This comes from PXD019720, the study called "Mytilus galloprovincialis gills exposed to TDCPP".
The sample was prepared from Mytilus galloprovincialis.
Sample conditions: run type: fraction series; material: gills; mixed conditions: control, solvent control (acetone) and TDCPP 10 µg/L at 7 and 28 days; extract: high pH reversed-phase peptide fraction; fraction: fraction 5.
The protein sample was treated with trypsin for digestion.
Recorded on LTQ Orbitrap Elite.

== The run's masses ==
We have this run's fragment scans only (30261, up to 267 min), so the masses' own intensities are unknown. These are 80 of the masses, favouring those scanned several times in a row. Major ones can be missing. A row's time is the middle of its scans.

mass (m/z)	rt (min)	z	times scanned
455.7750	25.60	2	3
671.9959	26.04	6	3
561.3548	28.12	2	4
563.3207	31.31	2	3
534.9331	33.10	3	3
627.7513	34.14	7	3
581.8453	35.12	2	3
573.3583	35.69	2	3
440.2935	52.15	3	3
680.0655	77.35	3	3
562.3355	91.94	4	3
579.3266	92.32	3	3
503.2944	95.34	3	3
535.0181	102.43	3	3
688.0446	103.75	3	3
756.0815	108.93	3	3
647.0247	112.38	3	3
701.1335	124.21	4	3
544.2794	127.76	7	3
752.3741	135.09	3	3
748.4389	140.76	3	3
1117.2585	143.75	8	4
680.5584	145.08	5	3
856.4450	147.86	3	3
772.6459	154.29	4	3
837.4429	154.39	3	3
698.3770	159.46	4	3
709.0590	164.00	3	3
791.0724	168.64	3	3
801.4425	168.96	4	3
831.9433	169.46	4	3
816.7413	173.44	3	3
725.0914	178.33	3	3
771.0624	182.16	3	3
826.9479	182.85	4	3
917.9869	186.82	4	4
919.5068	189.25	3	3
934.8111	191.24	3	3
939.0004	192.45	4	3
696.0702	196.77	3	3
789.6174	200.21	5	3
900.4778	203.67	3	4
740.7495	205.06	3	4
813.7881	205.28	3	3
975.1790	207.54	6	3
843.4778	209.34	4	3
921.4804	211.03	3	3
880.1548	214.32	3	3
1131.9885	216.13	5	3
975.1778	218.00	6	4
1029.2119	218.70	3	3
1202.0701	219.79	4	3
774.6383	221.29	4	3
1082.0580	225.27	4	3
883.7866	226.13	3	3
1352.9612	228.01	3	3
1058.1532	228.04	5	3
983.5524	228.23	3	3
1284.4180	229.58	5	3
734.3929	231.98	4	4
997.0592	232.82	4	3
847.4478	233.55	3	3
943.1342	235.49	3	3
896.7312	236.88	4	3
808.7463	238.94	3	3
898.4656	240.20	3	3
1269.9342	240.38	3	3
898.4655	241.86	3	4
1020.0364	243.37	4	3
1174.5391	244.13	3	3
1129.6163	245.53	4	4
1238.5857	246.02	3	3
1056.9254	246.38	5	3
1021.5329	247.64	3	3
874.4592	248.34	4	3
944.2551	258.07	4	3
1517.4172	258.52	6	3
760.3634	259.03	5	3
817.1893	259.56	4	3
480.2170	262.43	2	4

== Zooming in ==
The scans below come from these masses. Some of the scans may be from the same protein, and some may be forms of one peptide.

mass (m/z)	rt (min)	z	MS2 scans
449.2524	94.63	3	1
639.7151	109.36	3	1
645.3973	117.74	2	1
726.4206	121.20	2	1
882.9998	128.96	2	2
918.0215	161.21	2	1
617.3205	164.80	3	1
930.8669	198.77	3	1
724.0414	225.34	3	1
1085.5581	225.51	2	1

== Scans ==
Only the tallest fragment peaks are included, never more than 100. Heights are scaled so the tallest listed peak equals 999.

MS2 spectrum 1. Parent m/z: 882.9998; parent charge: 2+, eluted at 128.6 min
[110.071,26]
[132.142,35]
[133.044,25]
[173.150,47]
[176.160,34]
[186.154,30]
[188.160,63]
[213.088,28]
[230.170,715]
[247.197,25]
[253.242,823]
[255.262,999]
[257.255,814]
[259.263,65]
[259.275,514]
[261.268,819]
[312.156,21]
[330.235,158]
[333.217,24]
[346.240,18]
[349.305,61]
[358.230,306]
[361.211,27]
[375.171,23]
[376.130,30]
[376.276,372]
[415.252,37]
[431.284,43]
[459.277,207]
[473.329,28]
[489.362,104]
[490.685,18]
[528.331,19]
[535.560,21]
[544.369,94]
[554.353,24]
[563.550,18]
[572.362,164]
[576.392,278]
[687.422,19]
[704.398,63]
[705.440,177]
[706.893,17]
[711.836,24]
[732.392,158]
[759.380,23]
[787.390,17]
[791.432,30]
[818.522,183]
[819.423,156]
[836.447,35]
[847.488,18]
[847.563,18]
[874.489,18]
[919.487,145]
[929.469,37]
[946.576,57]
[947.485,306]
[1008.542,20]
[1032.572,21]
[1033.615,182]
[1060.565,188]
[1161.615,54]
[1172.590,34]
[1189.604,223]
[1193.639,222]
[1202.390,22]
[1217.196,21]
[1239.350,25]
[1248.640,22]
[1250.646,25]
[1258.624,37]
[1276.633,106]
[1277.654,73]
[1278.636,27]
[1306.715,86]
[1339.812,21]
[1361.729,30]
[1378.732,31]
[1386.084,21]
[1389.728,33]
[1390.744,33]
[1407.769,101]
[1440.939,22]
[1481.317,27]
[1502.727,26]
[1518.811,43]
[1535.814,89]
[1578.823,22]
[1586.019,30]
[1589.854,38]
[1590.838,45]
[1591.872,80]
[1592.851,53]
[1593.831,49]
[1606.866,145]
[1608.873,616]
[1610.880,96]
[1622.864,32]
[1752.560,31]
Labelled peaks: 376.28 -> y1; 489.36 -> y2; 576.39 -> y3; 705.44 -> y4; 818.52 -> y5; 946.58 -> y6; 1033.62 -> y7; 1193.64 -> y8; 1306.72 -> y9; 1407.77 -> y10; 704.40 -> y10²⁺; 358.23 -> b1; 459.28 -> b2; 572.36 -> b3; 732.39 -> b4; 819.42 -> b5; 947.49 -> b6; 1060.57 -> b7; 1189.60 -> b8; 1276.63 -> b9; 1389.73 -> b10; 687.42 -> y4-H2O; 1390.74 -> y10-NH3; 554.35 -> b3-H2O; 929.47 -> b6-H2O; 1172.59 -> b8-NH3; 1258.62 -> b9-H2O; 330.24 -> a1; 431.28 -> a2; 544.37 -> a3; 791.43 -> a5; 919.49 -> a6; 1032.57 -> a7; 1161.62 -> a8; 1248.64 -> a9; 1361.73 -> a10; 874.49 -> precursor-NH3²⁺; 375.17 -> int TLC[Carbamidomethyl]; 376.13 -> int C[Carbamidomethyl]SQ; 133.04 -> imm. C(cam); 230.17 -> whole tag
Peptide call: [TMT6plex]-QTLC[Carbamidomethyl]SQLESIK[TMT6plex]
Match probability: 99%
Protein: Saposin (MGAL_10B011361, A0A8B6D0W8)

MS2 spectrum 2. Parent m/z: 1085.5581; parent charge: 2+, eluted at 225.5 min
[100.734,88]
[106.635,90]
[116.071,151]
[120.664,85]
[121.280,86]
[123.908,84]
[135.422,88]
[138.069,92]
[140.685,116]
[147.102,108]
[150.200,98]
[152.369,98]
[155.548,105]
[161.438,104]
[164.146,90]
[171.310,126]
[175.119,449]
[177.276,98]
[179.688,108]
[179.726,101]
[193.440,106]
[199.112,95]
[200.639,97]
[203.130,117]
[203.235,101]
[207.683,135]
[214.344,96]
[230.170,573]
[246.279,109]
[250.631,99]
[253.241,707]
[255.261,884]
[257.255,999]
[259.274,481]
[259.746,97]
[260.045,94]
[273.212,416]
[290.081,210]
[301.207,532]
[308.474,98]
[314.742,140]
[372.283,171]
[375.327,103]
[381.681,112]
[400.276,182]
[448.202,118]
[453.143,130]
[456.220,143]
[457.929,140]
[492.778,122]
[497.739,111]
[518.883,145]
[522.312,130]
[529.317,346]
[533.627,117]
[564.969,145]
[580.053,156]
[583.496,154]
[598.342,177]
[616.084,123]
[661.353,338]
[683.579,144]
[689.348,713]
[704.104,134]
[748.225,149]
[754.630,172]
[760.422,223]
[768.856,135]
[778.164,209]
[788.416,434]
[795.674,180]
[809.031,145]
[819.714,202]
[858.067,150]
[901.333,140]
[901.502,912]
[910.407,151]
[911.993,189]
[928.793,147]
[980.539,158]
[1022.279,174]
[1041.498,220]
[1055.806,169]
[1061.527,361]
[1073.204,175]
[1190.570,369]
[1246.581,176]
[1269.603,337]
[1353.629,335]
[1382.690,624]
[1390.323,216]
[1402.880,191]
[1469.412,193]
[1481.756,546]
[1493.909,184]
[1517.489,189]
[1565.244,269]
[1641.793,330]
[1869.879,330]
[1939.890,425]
Labelled peaks: 175.12 -> y1; 980.54 -> y8; 1269.60 -> y10; 1382.69 -> y11; 1481.76 -> y12; 1641.79 -> y13; 301.21 -> b1; 400.28 -> b2; 529.32 -> b3; 689.35 -> b4; 788.42 -> b5; 901.50 -> b6; 1061.53 -> b7; 1190.57 -> b8; 1353.63 -> b9; 273.21 -> a1; 372.28 -> a2; 661.35 -> a4; 760.42 -> a5; 453.14 -> int C[Carbamidomethyl]EY; 230.17 -> whole tag
Peptide call: [TMT6plex]-AVEC[Carbamidomethyl]VLC[Carbamidomethyl]EYVLSTLER
Match probability: 99%
Protein: Saposin (MGAL_10B011361, A0A8B6D0W8)

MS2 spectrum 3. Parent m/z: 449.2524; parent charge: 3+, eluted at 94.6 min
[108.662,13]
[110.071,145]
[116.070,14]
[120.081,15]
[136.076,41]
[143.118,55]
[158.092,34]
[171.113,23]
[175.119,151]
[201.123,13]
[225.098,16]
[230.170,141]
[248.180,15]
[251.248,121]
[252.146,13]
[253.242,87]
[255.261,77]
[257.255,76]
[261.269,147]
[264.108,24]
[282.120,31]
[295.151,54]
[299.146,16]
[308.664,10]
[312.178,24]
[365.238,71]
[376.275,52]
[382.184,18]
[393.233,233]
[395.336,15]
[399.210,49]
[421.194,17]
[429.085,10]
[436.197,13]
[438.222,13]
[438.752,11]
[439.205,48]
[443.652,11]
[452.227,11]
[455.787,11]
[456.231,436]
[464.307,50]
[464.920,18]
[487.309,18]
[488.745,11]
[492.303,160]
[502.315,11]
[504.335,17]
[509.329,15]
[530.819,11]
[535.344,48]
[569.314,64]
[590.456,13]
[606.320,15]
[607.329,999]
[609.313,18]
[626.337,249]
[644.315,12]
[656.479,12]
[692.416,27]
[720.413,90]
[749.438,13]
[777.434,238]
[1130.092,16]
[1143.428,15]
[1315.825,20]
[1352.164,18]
Labelled peaks: 175.12 -> y1; 312.18 -> y2; 399.21 -> y3; 456.23 -> y4; 569.31 -> y5; 626.34 -> y6; 393.23 -> b1; 492.30 -> b2; 607.33 -> b3; 720.41 -> b4; 777.43 -> b5; 158.09 -> y1-NH3; 295.15 -> y2-NH3; 382.18 -> y3-NH3; 438.22 -> y4-H2O; 439.21 -> y4-NH3; 609.31 -> y6-NH3; 365.24 -> a1; 464.31 -> a2; 692.42 -> a4; 749.44 -> a5; 143.12 -> int LG-CO; 171.11 -> int LG; 225.10 -> int SH; 264.11 -> int GSH-H2O; 282.12 -> int GSH; 110.07 -> imm. H; 136.08 -> imm. Y; 230.17 -> whole tag
Peptide call: [TMT6plex]-YVDLGLGSHR
Match probability: 99%
Protein: Uncharacterized protein (MGAL_10B079331, A0A8B6HP62)

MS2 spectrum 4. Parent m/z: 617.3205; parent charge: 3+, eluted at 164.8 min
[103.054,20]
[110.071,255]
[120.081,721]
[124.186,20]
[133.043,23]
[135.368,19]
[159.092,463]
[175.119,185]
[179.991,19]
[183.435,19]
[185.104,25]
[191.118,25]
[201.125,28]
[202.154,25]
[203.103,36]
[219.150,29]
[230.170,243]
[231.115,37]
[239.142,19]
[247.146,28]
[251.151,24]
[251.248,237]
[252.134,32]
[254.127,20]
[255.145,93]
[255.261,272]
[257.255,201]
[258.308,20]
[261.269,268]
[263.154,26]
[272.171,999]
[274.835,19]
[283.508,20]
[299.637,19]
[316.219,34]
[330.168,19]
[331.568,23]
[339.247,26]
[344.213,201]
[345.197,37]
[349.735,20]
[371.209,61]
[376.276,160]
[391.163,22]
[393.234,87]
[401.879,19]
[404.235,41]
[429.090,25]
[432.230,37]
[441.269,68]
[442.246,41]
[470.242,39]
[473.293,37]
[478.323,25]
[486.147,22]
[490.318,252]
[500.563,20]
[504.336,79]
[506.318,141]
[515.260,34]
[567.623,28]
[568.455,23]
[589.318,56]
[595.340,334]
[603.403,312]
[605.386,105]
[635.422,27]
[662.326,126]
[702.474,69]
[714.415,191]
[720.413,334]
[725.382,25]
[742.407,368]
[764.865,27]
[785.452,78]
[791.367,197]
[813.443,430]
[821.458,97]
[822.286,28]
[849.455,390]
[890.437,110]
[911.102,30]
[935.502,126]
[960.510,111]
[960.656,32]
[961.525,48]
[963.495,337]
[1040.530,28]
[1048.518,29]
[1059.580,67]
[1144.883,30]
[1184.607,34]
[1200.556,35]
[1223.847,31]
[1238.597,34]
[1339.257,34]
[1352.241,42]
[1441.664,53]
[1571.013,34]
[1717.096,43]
Labelled peaks: 175.12 -> y1; 272.17 -> y2; 515.26 -> y4; 662.33 -> y5; 791.37 -> y6; 890.44 -> y7; 344.21 -> b1; 441.27 -> b2; 595.34 -> b4; 742.41 -> b5; 813.44 -> b6; 960.51 -> b7; 1059.58 -> b8; 255.15 -> y2-NH3; 725.38 -> b5-NH3; 316.22 -> a1; 714.42 -> a5; 785.45 -> a6; 252.13 -> int PPG; 391.16 -> int FQD; 470.24 -> int PPGFA; 120.08 -> imm. F; 230.17 -> whole tag
Peptide call: [TMT6plex]-NPPGFAFVEFQDPR
Match probability: 99%
Protein: Splicing factor, arginine/serine-rich 3 (MGAL_10B064556, A0A8B6HGF0)
Probable co-eluting peptide: [TMT6plex]-YIVDENWVINK[TMT6plex] [z=3] - 376.28 -> y1; 490.32 -> y2; 506.32 -> b2; 603.40 -> y3; 605.39 -> b3; 702.47 -> y4; 720.41 -> b4; 849.46 -> b5; 963.50 -> b6

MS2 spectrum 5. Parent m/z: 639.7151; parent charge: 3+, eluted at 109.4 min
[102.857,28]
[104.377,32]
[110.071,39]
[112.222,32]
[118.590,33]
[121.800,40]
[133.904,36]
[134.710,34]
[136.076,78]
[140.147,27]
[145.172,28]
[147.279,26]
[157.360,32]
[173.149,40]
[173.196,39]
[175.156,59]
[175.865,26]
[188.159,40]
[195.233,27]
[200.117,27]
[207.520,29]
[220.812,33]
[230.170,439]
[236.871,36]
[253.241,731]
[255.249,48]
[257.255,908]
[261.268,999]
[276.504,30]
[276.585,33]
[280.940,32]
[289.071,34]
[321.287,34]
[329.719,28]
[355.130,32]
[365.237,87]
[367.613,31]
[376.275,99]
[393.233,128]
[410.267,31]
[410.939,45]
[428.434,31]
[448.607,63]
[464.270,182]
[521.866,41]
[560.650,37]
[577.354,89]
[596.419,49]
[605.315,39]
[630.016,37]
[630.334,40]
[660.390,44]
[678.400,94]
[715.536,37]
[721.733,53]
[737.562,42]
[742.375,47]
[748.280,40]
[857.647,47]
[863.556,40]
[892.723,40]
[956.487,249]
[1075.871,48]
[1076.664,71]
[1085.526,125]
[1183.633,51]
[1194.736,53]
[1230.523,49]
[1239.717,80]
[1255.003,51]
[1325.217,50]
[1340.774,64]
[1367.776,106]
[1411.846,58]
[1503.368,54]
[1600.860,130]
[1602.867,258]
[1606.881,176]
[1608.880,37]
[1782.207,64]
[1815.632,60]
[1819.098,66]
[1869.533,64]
Labelled peaks: 376.28 -> y1; 1076.66 -> y5; 1239.72 -> y6; 1340.77 -> y7; 393.23 -> b1; 464.27 -> b2; 577.35 -> b3; 678.40 -> b4; 956.49 -> b6; 1085.53 -> b7; 660.39 -> b4-H2O; 365.24 -> a1; 136.08 -> imm. Y; 230.17 -> whole tag
Peptide call: [TMT6plex]-YALTYDEVK[TMT6plex]K[TMT6plex]
Match probability: 99%
Protein: 40S ribosomal protein S4 (MGAL_10B081526, A0A8B6FLH7)

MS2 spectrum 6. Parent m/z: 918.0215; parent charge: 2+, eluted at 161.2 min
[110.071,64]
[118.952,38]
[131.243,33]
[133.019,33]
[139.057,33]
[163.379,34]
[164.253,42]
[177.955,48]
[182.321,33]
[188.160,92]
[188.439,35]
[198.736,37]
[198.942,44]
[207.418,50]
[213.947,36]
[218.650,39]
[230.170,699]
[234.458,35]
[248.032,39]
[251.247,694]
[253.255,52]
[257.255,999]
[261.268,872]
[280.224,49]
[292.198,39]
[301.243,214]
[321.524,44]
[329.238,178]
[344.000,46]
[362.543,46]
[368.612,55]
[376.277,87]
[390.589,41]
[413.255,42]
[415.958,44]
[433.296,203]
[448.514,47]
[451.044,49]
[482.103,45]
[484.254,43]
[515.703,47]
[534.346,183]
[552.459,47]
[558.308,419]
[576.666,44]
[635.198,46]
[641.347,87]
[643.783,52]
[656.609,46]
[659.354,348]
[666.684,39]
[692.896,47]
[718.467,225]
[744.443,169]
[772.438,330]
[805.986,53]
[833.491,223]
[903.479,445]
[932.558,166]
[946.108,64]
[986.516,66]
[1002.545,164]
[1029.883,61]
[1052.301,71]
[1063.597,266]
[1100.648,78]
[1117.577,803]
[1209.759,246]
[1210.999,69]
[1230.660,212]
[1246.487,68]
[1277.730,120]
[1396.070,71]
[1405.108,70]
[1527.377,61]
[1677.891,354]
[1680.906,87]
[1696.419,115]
Labelled peaks: 376.28 -> y1; 433.30 -> y2; 534.35 -> y3; 718.47 -> y5; 833.49 -> y6; 932.56 -> y7; 1063.60 -> y8; 1277.73 -> y10; 329.24 -> b1; 558.31 -> b3; 659.35 -> b4; 772.44 -> b5; 903.48 -> b6; 1002.55 -> b7; 1117.58 -> b8; 1230.66 -> b9; 641.35 -> b4-H2O; 301.24 -> a1; 744.44 -> a5; 230.17 -> whole tag
Peptide call: [TMT6plex]-VNDTIMVDIATGK[TMT6plex]
Match probability: 99%
Protein: 40S ribosomal protein S4 (MGAL_10B081526, A0A8B6FLH7)

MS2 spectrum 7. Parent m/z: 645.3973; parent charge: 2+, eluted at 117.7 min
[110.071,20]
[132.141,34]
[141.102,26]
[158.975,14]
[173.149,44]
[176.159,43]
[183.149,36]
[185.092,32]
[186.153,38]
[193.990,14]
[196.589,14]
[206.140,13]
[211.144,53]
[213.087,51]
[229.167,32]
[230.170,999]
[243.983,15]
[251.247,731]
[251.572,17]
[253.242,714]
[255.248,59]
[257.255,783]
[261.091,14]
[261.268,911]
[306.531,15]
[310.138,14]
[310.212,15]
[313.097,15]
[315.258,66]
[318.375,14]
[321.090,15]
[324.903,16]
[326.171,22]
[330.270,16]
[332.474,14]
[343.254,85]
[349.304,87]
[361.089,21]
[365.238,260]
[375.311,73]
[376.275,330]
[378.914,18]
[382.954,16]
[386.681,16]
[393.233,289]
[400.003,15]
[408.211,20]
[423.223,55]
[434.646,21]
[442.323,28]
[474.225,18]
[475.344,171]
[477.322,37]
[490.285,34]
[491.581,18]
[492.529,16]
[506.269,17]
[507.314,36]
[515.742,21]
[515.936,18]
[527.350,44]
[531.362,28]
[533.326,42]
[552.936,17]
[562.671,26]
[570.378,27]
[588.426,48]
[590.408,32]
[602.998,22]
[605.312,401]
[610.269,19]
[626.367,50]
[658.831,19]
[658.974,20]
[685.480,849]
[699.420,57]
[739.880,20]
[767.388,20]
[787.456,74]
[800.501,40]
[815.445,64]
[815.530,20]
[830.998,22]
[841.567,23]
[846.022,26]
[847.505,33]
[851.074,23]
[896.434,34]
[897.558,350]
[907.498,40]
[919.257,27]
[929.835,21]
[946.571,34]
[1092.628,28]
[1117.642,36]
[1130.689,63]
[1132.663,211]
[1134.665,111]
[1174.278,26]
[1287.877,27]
Labelled peaks: 376.28 -> y1; 475.34 -> y2; 588.43 -> y3; 685.48 -> y4; 800.50 -> y5; 897.56 -> y6; 393.23 -> b1; 490.29 -> b2; 605.31 -> b3; 815.45 -> b5; 365.24 -> a1; 787.46 -> a5; 310.14 -> int PDP; 310.21 -> int PLV; 326.17 -> int DPL; 423.22 -> int PDPL; 230.17 -> whole tag
Peptide call: [TMT6plex]-YPDPLVK[TMT6plex]
Match probability: 99%
Protein: 40S ribosomal protein S4 (MGAL_10B081526, A0A8B6FLH7)

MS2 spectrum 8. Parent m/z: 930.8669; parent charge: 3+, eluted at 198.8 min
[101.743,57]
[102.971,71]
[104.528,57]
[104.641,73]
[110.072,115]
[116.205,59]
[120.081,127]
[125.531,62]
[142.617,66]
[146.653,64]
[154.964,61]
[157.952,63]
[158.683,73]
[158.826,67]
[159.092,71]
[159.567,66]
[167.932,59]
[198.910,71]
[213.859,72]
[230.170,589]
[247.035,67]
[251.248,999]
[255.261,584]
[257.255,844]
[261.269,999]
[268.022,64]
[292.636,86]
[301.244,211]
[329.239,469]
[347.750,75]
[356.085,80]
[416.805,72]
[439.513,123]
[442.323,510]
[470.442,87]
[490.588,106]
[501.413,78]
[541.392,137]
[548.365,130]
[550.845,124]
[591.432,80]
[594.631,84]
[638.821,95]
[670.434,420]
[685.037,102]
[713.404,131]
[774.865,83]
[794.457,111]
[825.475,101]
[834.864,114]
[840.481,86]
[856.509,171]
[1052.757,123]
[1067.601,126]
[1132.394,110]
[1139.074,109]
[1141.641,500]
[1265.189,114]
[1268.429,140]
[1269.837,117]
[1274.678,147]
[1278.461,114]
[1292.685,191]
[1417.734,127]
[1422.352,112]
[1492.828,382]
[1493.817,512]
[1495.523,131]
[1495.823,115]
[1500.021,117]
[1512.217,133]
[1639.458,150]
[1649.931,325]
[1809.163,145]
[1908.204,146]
Labelled peaks: 548.37 -> y3; 1649.93 -> y10; 825.48 -> y10²⁺; 329.24 -> b1; 442.32 -> b2; 541.39 -> b3; 670.43 -> b4; 856.51 -> b5; 1141.64 -> b8; 301.24 -> a1; 713.40 -> int PK[TMT6plex]EE; 120.08 -> imm. F; 159.09 -> imm. W; 230.17 -> whole tag
Peptide call: [TMT6plex]-VIVEWLGDPK[TMT6plex]EELEFTAK[TMT6plex]
Match probability: 90%
Protein: Protein farnesyltransferase/geranylgeranyltransferase type-1 subunit alpha (MGAL_10B015334, A0A8B6D1H1)

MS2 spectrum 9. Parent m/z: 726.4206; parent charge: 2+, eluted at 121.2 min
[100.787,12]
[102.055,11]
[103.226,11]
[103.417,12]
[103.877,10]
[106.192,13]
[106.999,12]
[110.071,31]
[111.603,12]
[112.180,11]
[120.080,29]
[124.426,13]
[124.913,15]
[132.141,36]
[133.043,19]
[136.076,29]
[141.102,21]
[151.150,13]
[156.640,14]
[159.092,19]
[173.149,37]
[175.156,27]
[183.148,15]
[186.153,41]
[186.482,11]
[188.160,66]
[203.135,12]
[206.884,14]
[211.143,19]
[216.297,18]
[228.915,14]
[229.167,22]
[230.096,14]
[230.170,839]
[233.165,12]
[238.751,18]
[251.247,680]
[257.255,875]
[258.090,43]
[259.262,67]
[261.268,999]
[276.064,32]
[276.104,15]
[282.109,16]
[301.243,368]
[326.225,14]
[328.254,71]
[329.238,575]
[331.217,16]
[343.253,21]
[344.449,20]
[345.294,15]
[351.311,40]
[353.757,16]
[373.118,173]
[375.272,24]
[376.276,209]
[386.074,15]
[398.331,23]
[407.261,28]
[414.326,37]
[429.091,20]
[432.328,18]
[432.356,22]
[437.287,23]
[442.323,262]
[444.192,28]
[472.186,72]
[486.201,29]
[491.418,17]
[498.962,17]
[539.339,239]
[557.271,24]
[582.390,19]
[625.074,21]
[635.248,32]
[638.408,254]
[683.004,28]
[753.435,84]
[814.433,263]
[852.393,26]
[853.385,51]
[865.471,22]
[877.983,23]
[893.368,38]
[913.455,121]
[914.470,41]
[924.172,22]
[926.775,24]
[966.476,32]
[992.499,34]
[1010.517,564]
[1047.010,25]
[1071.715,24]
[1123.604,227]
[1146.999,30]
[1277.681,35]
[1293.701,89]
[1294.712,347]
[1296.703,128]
Labelled peaks: 376.28 -> y1; 539.34 -> y2; 638.41 -> y3; 753.44 -> y4; 1010.52 -> y6; 1123.60 -> y7; 329.24 -> b1; 442.32 -> b2; 814.43 -> b5; 992.50 -> y6-H2O; 301.24 -> a1; 414.33 -> a2; 373.12 -> int PC[Carbamidomethyl]D; 472.19 -> int PC[Carbamidomethyl]DV; 486.20 -> int LPC[Carbamidomethyl]D; 635.25 -> int PC[Carbamidomethyl]DVY; 133.04 -> imm. C(cam); 136.08 -> imm. Y; 230.17 -> whole tag
Peptide call: [TMT6plex]-VLPC[Carbamidomethyl]DVYK[TMT6plex]
Match probability: 99%
Protein: Methyltransferase (MGAL_10B032169, A0A8B6D8H7)

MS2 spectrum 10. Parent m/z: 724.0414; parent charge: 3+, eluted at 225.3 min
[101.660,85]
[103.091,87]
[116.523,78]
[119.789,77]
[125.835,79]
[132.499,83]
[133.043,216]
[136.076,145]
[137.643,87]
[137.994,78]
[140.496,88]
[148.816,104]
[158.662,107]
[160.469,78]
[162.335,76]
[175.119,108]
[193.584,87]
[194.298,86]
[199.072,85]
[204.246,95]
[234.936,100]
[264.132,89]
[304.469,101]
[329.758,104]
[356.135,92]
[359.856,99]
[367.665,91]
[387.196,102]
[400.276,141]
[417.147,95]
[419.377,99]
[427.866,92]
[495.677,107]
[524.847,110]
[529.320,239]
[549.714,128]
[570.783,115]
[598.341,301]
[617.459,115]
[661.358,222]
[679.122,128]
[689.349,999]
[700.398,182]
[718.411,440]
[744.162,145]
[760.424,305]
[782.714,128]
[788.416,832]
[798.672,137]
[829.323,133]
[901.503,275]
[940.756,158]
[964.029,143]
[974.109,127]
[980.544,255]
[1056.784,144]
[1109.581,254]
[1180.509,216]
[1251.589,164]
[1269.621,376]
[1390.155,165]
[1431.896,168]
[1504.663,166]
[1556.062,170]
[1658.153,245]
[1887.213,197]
The same neutral mass as scan 2, at another charge and at about the same time. The peaks in common include scan 2's b2, b3, b4, b5, b6, y1, y8 and y10.
Labelled peaks: 175.12 -> y1; 718.41 -> y6; 980.54 -> y8; 1109.58 -> y9; 1269.62 -> y10; 400.28 -> b2; 529.32 -> b3; 689.35 -> b4; 788.42 -> b5; 901.50 -> b6; 700.40 -> y6-H2O; 661.36 -> a4; 760.42 -> a5; 133.04 -> imm. C(cam); 136.08 -> imm. Y
Peptide call: [TMT6plex]-AVEC[Carbamidomethyl]VLC[Carbamidomethyl]EYVLSTLER
Match probability: 99%
Protein: Saposin (MGAL_10B011361, A0A8B6D0W8)

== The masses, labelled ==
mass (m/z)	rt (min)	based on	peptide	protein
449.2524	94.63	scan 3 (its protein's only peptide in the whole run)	[TMT6plex]-YVDLGLGSHR	Uncharacterized protein (A0A8B6HP62) (rests on one peptide)
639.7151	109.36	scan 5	[TMT6plex]-YALTYDEVK[TMT6plex]K[TMT6plex]	40S ribosomal protein S4 (A0A8B6FLH7)
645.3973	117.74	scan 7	[TMT6plex]-YPDPLVK[TMT6plex]	40S ribosomal protein S4 (A0A8B6FLH7)
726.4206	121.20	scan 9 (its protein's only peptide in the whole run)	[TMT6plex]-VLPC[Carbamidomethyl]DVYK[TMT6plex]	Methyltransferase (A0A8B6D8H7) (rests on one peptide)
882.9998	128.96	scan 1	[TMT6plex]-QTLC[Carbamidomethyl]SQLESIK[TMT6plex]	Saposin (A0A8B6D0W8)
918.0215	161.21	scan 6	[TMT6plex]-VNDTIMVDIATGK[TMT6plex]	40S ribosomal protein S4 (A0A8B6FLH7)
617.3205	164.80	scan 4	[TMT6plex]-NPPGFAFVEFQDPR	Splicing factor, arginine/serine-rich 3 (A0A8B6HGF0)
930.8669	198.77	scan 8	[TMT6plex]-VIVEWLGDPK[TMT6plex]EELEFTAK[TMT6plex]	Protein farnesyltransferase/geranylgeranyltransferase type-1 subunit alpha (A0A8B6D1H1)
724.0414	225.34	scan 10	[TMT6plex]-AVEC[Carbamidomethyl]VLC[Carbamidomethyl]EYVLSTLER	Saposin (A0A8B6D0W8)
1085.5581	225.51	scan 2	[TMT6plex]-AVEC[Carbamidomethyl]VLC[Carbamidomethyl]EYVLSTLER	Saposin (A0A8B6D0W8)

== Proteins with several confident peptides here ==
- Scans 1, 2 and 10: 2 peptides of Saposin (MGAL_10B011361, A0A8B6D0W8). These scans cover residues 194-204 and 567-582 of its 808 residues.
- Scans 5, 6 and 7: 3 peptides of 40S ribosomal protein S4 (MGAL_10B081526, A0A8B6FLH7). These scans cover residues 71-80 and 166-185 of its 276 residues.